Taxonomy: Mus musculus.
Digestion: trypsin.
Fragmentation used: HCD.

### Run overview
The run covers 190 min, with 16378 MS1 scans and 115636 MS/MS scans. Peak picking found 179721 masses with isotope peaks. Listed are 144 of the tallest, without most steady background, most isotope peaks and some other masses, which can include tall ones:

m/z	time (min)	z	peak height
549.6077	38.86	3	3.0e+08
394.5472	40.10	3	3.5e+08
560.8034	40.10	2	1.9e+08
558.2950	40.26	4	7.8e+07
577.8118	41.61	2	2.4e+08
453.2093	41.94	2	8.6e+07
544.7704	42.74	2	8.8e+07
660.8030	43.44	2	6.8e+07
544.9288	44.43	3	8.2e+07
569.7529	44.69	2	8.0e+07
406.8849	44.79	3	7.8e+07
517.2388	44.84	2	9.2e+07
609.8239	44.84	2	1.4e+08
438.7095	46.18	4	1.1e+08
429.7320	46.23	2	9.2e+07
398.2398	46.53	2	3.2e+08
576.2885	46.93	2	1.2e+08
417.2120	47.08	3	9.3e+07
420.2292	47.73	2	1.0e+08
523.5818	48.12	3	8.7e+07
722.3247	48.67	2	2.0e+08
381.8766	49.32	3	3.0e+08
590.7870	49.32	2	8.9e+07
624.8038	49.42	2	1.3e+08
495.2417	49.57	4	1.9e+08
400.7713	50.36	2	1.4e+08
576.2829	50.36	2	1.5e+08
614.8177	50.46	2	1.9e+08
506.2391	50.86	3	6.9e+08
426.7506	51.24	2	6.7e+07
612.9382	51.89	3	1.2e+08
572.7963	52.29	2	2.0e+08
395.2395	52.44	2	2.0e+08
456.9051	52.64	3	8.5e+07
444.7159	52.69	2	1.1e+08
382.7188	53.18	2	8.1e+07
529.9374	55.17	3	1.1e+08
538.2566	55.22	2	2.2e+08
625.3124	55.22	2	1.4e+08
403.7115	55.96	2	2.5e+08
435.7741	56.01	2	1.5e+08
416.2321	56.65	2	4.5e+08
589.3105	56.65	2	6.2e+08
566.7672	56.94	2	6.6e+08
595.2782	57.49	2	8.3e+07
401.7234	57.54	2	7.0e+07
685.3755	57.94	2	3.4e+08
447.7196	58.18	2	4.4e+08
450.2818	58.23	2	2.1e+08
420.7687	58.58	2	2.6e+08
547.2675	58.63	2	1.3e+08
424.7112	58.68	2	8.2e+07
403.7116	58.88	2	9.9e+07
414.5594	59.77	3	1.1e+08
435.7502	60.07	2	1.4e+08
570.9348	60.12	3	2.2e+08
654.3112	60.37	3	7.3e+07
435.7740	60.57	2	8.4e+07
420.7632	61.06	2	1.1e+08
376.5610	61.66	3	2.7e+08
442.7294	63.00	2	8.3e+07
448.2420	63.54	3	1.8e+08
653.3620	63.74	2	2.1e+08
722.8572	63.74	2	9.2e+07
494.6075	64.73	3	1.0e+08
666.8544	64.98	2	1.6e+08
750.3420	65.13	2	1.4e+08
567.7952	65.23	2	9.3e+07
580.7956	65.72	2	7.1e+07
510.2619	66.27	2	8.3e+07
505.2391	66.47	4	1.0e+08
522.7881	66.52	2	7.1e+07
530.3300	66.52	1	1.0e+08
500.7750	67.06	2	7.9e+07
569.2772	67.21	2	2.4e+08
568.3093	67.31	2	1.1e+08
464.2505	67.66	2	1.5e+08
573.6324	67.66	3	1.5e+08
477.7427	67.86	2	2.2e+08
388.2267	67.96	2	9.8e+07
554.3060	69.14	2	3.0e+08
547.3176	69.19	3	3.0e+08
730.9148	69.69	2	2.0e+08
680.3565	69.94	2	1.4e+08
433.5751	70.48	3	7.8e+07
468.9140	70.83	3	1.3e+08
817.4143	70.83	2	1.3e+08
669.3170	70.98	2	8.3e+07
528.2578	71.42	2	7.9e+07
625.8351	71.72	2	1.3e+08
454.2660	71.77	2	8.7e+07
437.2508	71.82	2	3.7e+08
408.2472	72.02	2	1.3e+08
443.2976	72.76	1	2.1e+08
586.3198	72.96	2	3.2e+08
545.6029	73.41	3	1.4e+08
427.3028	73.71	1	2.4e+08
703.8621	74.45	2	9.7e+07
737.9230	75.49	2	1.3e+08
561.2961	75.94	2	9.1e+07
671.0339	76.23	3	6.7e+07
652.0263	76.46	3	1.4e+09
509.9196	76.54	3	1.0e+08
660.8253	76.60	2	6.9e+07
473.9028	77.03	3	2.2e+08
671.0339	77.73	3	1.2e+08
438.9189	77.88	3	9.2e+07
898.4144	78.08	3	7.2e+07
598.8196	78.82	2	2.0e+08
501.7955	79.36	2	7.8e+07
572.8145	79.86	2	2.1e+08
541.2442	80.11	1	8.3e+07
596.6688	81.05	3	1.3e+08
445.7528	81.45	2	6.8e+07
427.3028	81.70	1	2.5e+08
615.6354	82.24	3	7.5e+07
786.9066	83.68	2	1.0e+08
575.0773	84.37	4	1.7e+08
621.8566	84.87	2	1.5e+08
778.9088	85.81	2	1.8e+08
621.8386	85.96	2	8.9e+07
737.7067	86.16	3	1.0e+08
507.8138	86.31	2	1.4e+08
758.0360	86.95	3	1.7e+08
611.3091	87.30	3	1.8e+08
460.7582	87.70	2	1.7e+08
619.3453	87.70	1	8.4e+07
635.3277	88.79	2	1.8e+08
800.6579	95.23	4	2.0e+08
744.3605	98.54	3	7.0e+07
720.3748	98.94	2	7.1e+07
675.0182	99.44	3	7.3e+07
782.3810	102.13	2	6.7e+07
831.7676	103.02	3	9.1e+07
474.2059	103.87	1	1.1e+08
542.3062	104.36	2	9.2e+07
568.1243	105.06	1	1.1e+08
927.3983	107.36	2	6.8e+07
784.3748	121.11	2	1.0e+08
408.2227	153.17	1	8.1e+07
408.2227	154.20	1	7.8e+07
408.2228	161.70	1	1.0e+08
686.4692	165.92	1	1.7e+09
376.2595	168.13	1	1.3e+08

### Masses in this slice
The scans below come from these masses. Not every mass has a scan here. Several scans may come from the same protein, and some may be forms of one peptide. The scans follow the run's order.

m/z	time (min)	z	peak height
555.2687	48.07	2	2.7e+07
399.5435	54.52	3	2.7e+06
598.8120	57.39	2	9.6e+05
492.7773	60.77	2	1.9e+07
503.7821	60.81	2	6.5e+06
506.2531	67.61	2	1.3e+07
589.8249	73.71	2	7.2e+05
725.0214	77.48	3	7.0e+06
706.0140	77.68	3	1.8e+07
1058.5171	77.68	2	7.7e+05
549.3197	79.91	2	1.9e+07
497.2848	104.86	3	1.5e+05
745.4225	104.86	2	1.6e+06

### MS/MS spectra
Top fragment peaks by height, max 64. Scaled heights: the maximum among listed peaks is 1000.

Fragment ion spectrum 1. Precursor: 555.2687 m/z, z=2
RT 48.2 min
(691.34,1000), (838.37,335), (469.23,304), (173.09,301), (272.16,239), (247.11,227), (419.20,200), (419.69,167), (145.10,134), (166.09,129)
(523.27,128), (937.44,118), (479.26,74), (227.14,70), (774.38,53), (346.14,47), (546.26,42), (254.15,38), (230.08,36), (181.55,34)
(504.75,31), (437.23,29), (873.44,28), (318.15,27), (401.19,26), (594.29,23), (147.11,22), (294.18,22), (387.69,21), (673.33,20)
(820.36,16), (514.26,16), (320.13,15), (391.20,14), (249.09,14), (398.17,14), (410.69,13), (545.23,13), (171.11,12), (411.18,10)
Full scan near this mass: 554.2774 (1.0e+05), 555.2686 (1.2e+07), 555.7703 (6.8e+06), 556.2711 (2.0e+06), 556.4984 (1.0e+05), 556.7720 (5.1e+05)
Matched peaks: 145.10 (a2+); 147.11 (y1+); 171.11 (int(AV)); 173.09 (b2+); 247.11 (int(VM(+15.99))); 254.15 (b3-H2O+); 272.16 (b3+); 294.18 (y2+); 318.15 (int(AVM(+15.99))); 387.69 (y7-CH4SO++); 391.20 (a4+); 398.17 (int(PDGQ)); 401.19 (b4-H2O+); 410.69 (y7-H2O++); 411.18 (y7-NH3++); 419.20 (b4+); 419.69 (y7++); 437.23 (y8-CH4SO++); 469.23 (y8++); 479.26 (y4+); 504.75 (y9++); 523.27 (precursor-CH4SO++); 546.26 (precursor-H2O++); 594.29 (y5+); 673.33 (y6-H2O+); 691.34 (y6+); 774.38 (y7-CH4SO+); 820.36 (y7-H2O+); 838.37 (y7+); 873.44 (y8-CH4SO+); 937.44 (y8+)
Best hit: TAVM(+15.99)PDGQFK
Confidence in the match: 99%
Source protein: Peroxiredoxin-1 (Prdx1, P35700)

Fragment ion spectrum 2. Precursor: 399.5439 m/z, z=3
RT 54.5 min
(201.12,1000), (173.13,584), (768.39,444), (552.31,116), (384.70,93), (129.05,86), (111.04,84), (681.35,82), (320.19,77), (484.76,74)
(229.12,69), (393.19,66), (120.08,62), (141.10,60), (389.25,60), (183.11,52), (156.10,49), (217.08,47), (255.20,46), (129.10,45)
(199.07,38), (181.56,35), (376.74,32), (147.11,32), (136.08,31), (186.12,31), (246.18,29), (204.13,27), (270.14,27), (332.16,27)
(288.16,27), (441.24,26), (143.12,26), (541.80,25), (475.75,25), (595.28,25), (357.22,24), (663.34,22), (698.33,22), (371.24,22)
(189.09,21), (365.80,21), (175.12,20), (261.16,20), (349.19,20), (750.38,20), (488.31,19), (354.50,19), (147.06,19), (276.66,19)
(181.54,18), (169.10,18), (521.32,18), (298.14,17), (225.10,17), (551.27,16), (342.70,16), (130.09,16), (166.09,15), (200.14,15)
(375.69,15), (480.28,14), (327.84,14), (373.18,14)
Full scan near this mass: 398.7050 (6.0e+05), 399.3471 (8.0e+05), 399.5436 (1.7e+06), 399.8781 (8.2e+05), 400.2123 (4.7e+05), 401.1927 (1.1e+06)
Matched peaks: 129.10 (y1-H2O+); 130.09 (y1-NH3+); 136.08 (Y immonium); 147.11 (y1+); 186.12 (y2-H2O+); 189.09 (int(SE-CO)); 199.07 (int(SE-H2O)); 201.12 (a2+); 204.13 (y2+); 217.08 (int(SE)); 229.12 (b2+); 276.66 (y4++); 288.16 (a3+); 298.14 (b3-H2O+); 371.24 (y3-H2O+); 375.69 (y6-H2O++); 384.70 (y6++); 389.25 (y3+); 441.24 (y7++); 475.75 (y8-H2O++); 484.76 (y8++); 552.31 (y4+); 681.35 (y5+); 750.38 (y6-H2O+); 768.39 (y6+)
Best hit: DISLSEYK(+57.02)GK
Confidence in the match: 75%
Source protein: Peroxiredoxin-1 (Prdx1, P35700), if the peptide is right

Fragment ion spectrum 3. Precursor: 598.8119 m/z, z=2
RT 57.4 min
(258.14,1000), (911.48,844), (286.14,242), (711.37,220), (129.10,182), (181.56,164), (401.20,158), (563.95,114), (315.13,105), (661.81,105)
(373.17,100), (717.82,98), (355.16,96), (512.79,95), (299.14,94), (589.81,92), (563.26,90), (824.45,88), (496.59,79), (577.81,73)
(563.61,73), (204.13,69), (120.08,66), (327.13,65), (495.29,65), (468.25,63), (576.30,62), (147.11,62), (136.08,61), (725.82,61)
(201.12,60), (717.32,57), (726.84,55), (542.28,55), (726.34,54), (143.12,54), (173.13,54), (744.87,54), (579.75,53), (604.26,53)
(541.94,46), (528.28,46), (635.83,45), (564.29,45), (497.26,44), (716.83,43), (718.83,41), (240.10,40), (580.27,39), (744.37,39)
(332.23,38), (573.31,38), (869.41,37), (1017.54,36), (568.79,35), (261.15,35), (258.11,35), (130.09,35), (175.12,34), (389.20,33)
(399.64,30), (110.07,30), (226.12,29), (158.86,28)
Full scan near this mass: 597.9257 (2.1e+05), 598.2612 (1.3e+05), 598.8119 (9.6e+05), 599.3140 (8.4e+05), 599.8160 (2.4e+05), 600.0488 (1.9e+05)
Matched peaks: 129.10 (y1-H2O+); 130.09 (y1-NH3+); 136.08 (Y immonium); 147.11 (y1+); 173.13 (int(IS-CO)); 201.12 (int(IS)); 204.13 (y2+); 258.14 (a2+); 286.14 (b2+); 332.23 (y3+); 355.16 (b3-H2O+); 373.17 (b3+); 468.25 (b4-H2O+); 495.29 (y4+); 512.79 (y9++); 589.81 (precursor-H2O++); 711.37 (y6+); 824.45 (y7+); 911.48 (y8+)
Best hit: (+57.02)-DISLSEYKGK
Confidence in the match: 55%
Runners-up: D(+57.02)ISLSEYKGK (prob. 35%)
The fragments leave the site open.
Source protein: Peroxiredoxin-1 (Prdx1, P35700)

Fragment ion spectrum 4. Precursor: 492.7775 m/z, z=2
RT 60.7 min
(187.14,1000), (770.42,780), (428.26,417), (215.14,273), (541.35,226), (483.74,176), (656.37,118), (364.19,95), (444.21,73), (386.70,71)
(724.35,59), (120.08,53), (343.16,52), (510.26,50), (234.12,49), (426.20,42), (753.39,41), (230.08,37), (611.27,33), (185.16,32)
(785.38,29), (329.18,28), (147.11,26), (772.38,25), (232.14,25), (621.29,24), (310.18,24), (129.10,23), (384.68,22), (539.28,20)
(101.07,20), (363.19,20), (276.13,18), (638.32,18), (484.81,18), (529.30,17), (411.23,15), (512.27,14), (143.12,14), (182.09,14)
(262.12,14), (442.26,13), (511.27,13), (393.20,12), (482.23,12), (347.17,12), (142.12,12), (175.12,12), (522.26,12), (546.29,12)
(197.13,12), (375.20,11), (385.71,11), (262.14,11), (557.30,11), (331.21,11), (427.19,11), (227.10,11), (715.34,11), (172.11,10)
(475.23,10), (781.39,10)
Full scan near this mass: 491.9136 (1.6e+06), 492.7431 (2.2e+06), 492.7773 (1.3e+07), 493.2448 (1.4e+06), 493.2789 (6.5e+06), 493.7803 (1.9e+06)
Matched peaks: 175.12 (y1+); 187.14 (a2+); 197.13 (b2-H2O+); 215.14 (b2+); 230.08 (int(ND)); 232.14 (y2+); 329.18 (b3+); 331.21 (y3+); 343.16 (int(IND)); 385.71 (y7++); 411.23 (y4-NH3+); 426.20 (b4-H2O+); 428.26 (y4+); 442.26 (y8++); 444.21 (b4+); 529.30 (a5+); 539.28 (b5-H2O+); 541.35 (y5+); 557.30 (b5+); 656.37 (y6+); 753.39 (y7-NH3+); 770.42 (y7+)
Best hit: TINDLPVGR
Confidence in the match: 75%
Runners-up: TLNDLPVGR (prob. 25%)
Leucine and isoleucine cannot be told apart here.
Source protein: Peroxiredoxin-1 (Prdx1, P35700) (or a close relative)

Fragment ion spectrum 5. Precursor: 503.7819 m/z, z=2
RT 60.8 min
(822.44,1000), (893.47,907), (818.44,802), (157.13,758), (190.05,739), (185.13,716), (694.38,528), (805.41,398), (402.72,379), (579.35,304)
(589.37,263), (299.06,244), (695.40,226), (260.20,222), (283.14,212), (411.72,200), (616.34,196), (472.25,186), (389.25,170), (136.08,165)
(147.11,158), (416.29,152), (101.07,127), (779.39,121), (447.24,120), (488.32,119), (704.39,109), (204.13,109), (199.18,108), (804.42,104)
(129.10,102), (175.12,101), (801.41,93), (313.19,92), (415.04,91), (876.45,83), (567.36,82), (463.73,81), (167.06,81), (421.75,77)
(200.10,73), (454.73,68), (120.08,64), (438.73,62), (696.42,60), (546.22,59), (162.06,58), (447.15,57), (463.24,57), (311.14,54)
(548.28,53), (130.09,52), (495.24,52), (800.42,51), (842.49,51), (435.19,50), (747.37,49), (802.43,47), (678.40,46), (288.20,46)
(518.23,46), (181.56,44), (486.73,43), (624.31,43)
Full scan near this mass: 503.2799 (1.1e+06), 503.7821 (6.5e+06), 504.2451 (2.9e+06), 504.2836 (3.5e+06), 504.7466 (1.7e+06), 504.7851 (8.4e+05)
Matched peaks: 101.07 (Q immonium); 129.10 (y1-H2O+); 130.09 (y1-NH3+); 136.08 (Y immonium); 147.11 (y1+); 157.13 (a2+); 185.13 (b2+); 200.10 (int(AQ)); 260.20 (y2+); 313.19 (b3+); 402.72 (y7-H2O++); 411.72 (y7++); 416.29 (y4+); 435.19 (int(DYGV)); 438.73 (y8-NH3++); 447.24 (y8++); 579.35 (y5+); 694.38 (y6+); 747.37 (b7+); 804.42 (y7-H2O+); 805.41 (y7-NH3+); 822.44 (y7+); 876.45 (y8-NH3+); 893.47 (y8+)
Best hit: IAQDYGVLK
Confidence in the match: 99%
Source protein: Peroxiredoxin-1 (Prdx1, P35700)

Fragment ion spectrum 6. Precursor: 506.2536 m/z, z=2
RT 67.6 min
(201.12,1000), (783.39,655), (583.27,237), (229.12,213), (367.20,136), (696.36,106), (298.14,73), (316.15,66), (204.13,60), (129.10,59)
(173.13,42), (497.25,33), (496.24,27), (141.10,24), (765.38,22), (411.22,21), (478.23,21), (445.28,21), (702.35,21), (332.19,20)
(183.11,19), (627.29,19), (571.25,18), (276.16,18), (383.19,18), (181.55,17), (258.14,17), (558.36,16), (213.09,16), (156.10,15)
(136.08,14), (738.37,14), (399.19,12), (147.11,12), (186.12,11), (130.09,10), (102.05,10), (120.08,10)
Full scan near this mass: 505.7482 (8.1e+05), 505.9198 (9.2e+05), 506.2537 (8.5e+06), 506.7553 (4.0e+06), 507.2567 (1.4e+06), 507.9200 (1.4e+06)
Matched peaks: 102.05 (E immonium); 136.08 (Y immonium); 186.12 (y1-H2O+); 201.12 (a2+); 204.13 (y1+); 229.12 (b2+); 298.14 (b3-H2O+); 316.15 (b3+); 367.20 (y2+); 383.19 (y6-H2O++); 411.22 (b4-H2O+); 478.23 (y3-H2O+); 496.24 (y3+); 497.25 (precursor-H2O++); 583.27 (y4+); 696.36 (y5+); 765.38 (y6-H2O+); 783.39 (y6+)
Best hit: DISLSEYK(+57.02)
Confidence in the match: 35%
Runners-up: DISLSE(+57.02)YK (prob. 5%)
The fragments leave the site open.
Source protein: Peroxiredoxin-1 (Prdx1, P35700), if the peptide is right

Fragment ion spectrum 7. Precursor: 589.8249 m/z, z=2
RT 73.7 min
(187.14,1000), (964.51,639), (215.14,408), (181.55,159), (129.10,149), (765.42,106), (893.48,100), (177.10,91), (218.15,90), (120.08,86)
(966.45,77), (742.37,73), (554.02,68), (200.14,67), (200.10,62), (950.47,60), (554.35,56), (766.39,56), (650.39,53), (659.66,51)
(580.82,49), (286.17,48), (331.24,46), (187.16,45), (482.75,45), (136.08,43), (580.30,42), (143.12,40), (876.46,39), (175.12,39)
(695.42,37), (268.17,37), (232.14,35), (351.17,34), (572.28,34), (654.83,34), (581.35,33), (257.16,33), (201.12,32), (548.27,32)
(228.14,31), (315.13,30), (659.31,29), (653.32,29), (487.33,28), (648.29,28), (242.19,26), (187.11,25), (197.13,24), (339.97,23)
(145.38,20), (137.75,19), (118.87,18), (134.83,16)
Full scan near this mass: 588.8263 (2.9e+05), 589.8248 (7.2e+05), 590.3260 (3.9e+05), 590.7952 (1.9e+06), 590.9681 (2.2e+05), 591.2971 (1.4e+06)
Matched peaks: 136.08 (Y immonium); 187.14 (a2+); 197.13 (b2-H2O+); 200.10 (int(AQ)); 200.14 (y2-H2O+); 201.12 (y2-NH3+); 215.14 (b2+); 218.15 (y2+); 242.19 (int(LK)); 268.17 (b3-H2O+); 286.17 (b3+); 315.13 (int(AQD)); 331.24 (y3+); 482.75 (y9++); 487.33 (y5+); 580.82 (precursor-H2O++); 650.39 (y6+); 765.42 (y7+); 876.46 (y8-NH3+); 893.48 (y8+); 964.51 (y9+)
Best hit: TIAQDYGVLKA
Confidence in the match: 99%
Source protein: Peroxiredoxin-1 (Prdx1, P35700)

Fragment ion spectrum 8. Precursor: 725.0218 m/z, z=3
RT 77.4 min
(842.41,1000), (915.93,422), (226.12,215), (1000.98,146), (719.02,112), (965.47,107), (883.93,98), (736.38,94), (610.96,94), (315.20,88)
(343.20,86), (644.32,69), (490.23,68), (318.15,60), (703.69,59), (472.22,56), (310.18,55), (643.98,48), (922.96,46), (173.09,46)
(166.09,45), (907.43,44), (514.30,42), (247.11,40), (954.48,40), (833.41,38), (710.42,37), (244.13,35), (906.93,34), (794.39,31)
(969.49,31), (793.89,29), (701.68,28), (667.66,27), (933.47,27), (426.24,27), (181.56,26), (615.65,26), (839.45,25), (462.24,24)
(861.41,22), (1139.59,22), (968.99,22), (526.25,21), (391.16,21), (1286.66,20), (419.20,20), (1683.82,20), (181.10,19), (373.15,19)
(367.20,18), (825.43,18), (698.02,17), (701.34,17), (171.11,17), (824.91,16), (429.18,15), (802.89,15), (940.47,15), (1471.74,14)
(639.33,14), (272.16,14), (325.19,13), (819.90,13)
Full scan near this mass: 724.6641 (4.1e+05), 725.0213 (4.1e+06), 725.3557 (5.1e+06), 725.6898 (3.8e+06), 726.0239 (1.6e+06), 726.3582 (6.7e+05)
Matched peaks: 171.11 (int(AV)); 173.09 (b2+); 226.12 (b3-H2O+); 244.13 (b3+); 247.11 (int(VM(+15.99))); 272.16 (int(TAV)); 310.18 (y2+); 315.20 (a4+); 318.15 (int(AVM(+15.99))); 325.19 (b4-H2O+); 343.20 (b4+); 419.20 (int(TAVM(+15.99))); 426.24 (b5-CH4SO+); 462.24 (a5+); 472.22 (b5-H2O+); 490.23 (b5+); 526.25 (y4+); 639.33 (y5+); 643.98 (y16+++); 644.32 (y16+++ isotope); 667.66 (y17+++); 701.34 (y18+++); 701.68 (y18+++ isotope); 703.69 (precursor-CH4SO+++); 719.02 (precursor-H2O+++); 736.38 (y12++); 793.89 (y13++); 794.39 (y13++ isotope); 833.41 (y14-H2O++); 839.45 (y7+); 842.41 (y14++); 883.93 (y15-CH4SO++); 906.93 (y15-H2O++); 907.43 (y15-H2O++ isotope); 915.93 (y15++); 933.47 (y16-CH4SO++); 954.48 (y8+); 965.47 (y16++); 968.99 (y17-CH4SO++); 969.49 (y17-CH4SO++ isotope); 1000.98 (y17++); 1139.59 (y9+); 1286.66 (y10+); 1471.74 (y12+); 1683.82 (y14+)
Best hit: ATAVM(+15.99)PDGQFK(+57.02)DISLSEYK
Confidence in the match: 75%
Source protein: Peroxiredoxin-1 (Prdx1, P35700), if the peptide is right

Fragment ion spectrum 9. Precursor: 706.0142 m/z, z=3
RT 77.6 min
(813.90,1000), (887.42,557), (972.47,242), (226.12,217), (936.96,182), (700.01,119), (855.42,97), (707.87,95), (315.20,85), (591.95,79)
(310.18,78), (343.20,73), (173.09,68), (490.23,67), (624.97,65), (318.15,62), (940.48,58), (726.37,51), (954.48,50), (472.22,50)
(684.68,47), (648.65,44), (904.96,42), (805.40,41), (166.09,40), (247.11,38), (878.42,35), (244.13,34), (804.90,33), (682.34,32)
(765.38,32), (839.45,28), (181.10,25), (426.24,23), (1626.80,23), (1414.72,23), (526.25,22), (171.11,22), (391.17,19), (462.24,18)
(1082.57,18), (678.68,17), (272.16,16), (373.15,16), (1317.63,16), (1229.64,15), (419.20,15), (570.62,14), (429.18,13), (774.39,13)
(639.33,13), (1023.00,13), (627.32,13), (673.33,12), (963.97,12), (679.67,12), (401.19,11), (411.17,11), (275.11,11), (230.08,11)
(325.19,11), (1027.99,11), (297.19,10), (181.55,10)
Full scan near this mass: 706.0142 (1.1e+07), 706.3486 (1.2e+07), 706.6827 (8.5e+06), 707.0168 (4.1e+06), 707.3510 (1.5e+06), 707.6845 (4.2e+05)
Matched peaks: 171.11 (int(AV)); 173.09 (b2+); 226.12 (b3-H2O+); 244.13 (b3+); 247.11 (int(VM(+15.99))); 272.16 (int(TAV)); 310.18 (y2+); 315.20 (a4+); 318.15 (int(AVM(+15.99))); 325.19 (b4-H2O+); 343.20 (b4+); 419.20 (int(TAVM(+15.99))); 426.24 (b5-CH4SO+); 462.24 (a5+); 472.22 (b5-H2O+); 490.23 (b5+); 526.25 (y4+); 624.97 (y16+++); 648.65 (y17+++); 673.33 (int(PDGQFK)); 682.34 (y18+++); 684.68 (precursor-CH4SO+++); 700.01 (precursor-H2O+++); 707.87 (y12++); 726.37 (y6+); 765.38 (y13++); 804.90 (y14-H2O++); 805.40 (y14-NH3++); 813.90 (y14++); 839.45 (y7+); 855.42 (y15-CH4SO++); 878.42 (y15-H2O++); 887.42 (y15++); 904.96 (y16-CH4SO++); 936.96 (y16++); 940.48 (y17-CH4SO++); 954.48 (y8+); 963.97 (y17-NH3++); 972.47 (y17++); 1023.00 (y18++); 1082.57 (y9+); 1229.64 (y10+); 1414.72 (y12+); 1626.80 (y14+)
Best hit: ATAVM(+15.99)PDGQFKDISLSEYK
Confidence in the match: 99%
Source protein: Peroxiredoxin-1 (Prdx1, P35700)

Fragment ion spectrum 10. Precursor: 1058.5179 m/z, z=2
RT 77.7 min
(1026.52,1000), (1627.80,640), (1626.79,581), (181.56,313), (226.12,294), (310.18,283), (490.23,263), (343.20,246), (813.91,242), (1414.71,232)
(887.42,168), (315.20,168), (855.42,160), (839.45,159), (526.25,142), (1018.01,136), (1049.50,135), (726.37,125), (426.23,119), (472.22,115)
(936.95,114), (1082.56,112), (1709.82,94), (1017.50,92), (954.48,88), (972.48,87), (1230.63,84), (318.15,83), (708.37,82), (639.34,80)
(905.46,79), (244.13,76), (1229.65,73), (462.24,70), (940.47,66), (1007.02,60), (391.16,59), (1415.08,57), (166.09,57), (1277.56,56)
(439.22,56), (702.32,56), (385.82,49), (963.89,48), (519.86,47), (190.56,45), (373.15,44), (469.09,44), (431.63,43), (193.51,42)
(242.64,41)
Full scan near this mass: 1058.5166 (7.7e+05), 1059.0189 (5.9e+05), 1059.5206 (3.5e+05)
The same neutral mass as scan 9, at another charge and at about the same time. Recurring here: that scan's y9+, y10+, y12+, y14+, y14++, y15++, y16++ and y17++.
Matched peaks: 226.12 (b3-H2O+); 244.13 (b3+); 310.18 (y2+); 315.20 (a4+); 318.15 (int(AVM(+15.99))); 343.20 (b4+); 426.23 (b5-CH4SO+); 439.22 (y3+); 462.24 (a5+); 472.22 (b5-H2O+); 490.23 (b5+); 526.25 (y4+); 639.34 (y5+); 702.32 (b7+); 708.37 (y6-H2O+); 726.37 (y6+); 813.91 (y14++); 839.45 (y7+); 855.42 (y15-CH4SO++); 887.42 (y15++); 936.95 (y16++); 954.48 (y8+); 972.48 (y17++); 1026.52 (precursor-CH4SO++); 1049.50 (precursor-H2O++); 1082.56 (y9+); 1229.65 (y10+); 1414.71 (y12+); 1626.79 (y14+); 1627.80 (y14+ isotope)
Best hit: ATAVM(+15.99)PDGQFKDISLSEYK
Confidence in the match: 99%
Source protein: Peroxiredoxin-1 (Prdx1, P35700)

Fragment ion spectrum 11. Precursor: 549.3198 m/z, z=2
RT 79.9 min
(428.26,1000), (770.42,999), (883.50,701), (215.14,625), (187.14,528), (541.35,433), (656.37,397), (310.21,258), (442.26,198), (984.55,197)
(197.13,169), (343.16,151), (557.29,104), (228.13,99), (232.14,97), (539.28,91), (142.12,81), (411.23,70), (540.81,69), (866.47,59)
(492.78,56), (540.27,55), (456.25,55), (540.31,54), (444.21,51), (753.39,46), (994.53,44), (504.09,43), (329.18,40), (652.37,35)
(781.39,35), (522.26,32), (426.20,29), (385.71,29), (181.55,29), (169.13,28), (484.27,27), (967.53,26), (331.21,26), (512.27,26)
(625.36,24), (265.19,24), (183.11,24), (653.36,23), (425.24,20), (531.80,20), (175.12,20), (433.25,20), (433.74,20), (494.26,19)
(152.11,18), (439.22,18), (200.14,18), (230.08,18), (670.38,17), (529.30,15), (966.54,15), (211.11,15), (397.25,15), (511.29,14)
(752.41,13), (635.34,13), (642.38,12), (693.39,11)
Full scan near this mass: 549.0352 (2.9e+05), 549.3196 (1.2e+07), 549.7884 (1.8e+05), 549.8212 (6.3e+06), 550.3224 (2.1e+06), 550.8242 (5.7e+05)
Matched peaks: 175.12 (y1+); 187.14 (a2+); 197.13 (b2-H2O+); 200.14 (int(IN-CO)); 215.14 (b2+); 228.13 (int(IN)); 230.08 (int(ND)); 232.14 (y2+); 310.21 (b3-H2O+); 329.18 (int(TIN)); 331.21 (y3+); 343.16 (int(IND)); 385.71 (y7++); 425.24 (b4-NH3+); 428.26 (y4+); 433.25 (y8-H2O++); 433.74 (y8-NH3++); 442.26 (y8++); 444.21 (int(TIND)); 456.25 (int(INDL)); 484.27 (y9-NH3++); 492.78 (y9++); 529.30 (a5+); 539.28 (b5-H2O+); 540.27 (b5-NH3+); 540.31 (precursor-H2O++); 540.81 (precursor-H2O++ isotope); 541.35 (y5+); 557.29 (b5+); 642.38 (a6+); 652.37 (b6-H2O+); 656.37 (y6+); 670.38 (b6+); 752.41 (y7-H2O+); 753.39 (y7-NH3+); 770.42 (y7+); 866.47 (y8-NH3+); 883.50 (y8+); 966.54 (y9-H2O+); 967.53 (y9-NH3+); 984.55 (y9+)
Best hit: ITINDLPVGR
Confidence in the match: 75%
Runners-up: ITLNDLPVGR (prob. 25%)
Leucine and isoleucine cannot be told apart here.
Source protein: Peroxiredoxin-1 (Prdx1, P35700) (or a close relative)

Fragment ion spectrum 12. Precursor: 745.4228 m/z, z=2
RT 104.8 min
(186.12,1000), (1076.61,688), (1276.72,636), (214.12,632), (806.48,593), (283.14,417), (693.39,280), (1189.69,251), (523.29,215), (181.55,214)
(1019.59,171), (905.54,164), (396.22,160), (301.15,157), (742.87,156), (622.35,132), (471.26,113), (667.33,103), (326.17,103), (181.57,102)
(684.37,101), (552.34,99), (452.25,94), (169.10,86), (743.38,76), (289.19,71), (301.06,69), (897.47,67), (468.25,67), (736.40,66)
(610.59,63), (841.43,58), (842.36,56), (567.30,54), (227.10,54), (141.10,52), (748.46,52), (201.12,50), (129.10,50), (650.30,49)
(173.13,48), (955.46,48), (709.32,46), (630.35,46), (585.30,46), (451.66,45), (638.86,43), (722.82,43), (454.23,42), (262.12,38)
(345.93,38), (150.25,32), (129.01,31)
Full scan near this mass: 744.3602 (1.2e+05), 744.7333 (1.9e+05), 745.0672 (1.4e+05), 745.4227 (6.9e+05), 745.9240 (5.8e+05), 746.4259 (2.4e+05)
Matched peaks: 129.10 (y1-H2O+); 186.12 (a2+); 201.12 (y2-NH3+); 214.12 (b2+); 283.14 (b3-H2O+); 289.19 (y3+); 301.15 (b3+); 396.22 (b4-H2O+); 452.25 (y4+); 454.23 (b5-NH3+); 471.26 (b5+); 523.29 (y5+); 585.30 (b6+); 622.35 (y6+); 630.35 (y13-NH3++); 638.86 (y13++); 667.33 (b7-NH3+); 693.39 (y7+); 806.48 (y8+); 905.54 (y9+); 1019.59 (y10+); 1076.61 (y11+); 1189.69 (y12+); 1276.72 (y13+)
Best hit: NVSLGNVLAVAYAAK
Confidence in the match: 99%
Source protein: Dipeptidyl peptidase 3 (Dpp3, Q99KK7)

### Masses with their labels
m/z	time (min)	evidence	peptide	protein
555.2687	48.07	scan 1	TAVM(+15.99)PDGQFK	Prdx1
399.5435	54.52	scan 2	DISLSEYK(+57.02)GK (uncertain)	Prdx1, if the peptide is right
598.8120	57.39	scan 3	(+57.02)-DISLSEYKGK (site uncertain)	Prdx1
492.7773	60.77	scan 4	TINDLPVGR (I or L uncertain)	Prdx1 (or a close relative)
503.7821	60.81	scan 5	IAQDYGVLK	Prdx1
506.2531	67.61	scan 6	DISLSEYK(+57.02) (only a guess)	Prdx1, if the peptide is right
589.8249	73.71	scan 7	TIAQDYGVLKA	Prdx1
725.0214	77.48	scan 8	ATAVM(+15.99)PDGQFK(+57.02)DISLSEYK (uncertain)	Prdx1, if the peptide is right
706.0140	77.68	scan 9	ATAVM(+15.99)PDGQFKDISLSEYK	Prdx1
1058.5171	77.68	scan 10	ATAVM(+15.99)PDGQFKDISLSEYK	Prdx1
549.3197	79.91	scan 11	ITINDLPVGR (I or L uncertain)	Prdx1 (or a close relative)
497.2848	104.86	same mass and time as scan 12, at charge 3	NVSLGNVLAVAYAAK	Dpp3
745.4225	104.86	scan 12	NVSLGNVLAVAYAAK	Dpp3

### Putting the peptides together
- Scans 1, 3, 4, 5, 7, 9, 10 and 11: 7 peptides of Peroxiredoxin-1 (Prdx1, P35700). These scans cover residues 17-37, 111-121 and 142-151 of its 199 residues. 2 of the peptides could also come from a close relative. Scans 2, 6 and 8 may belong here too.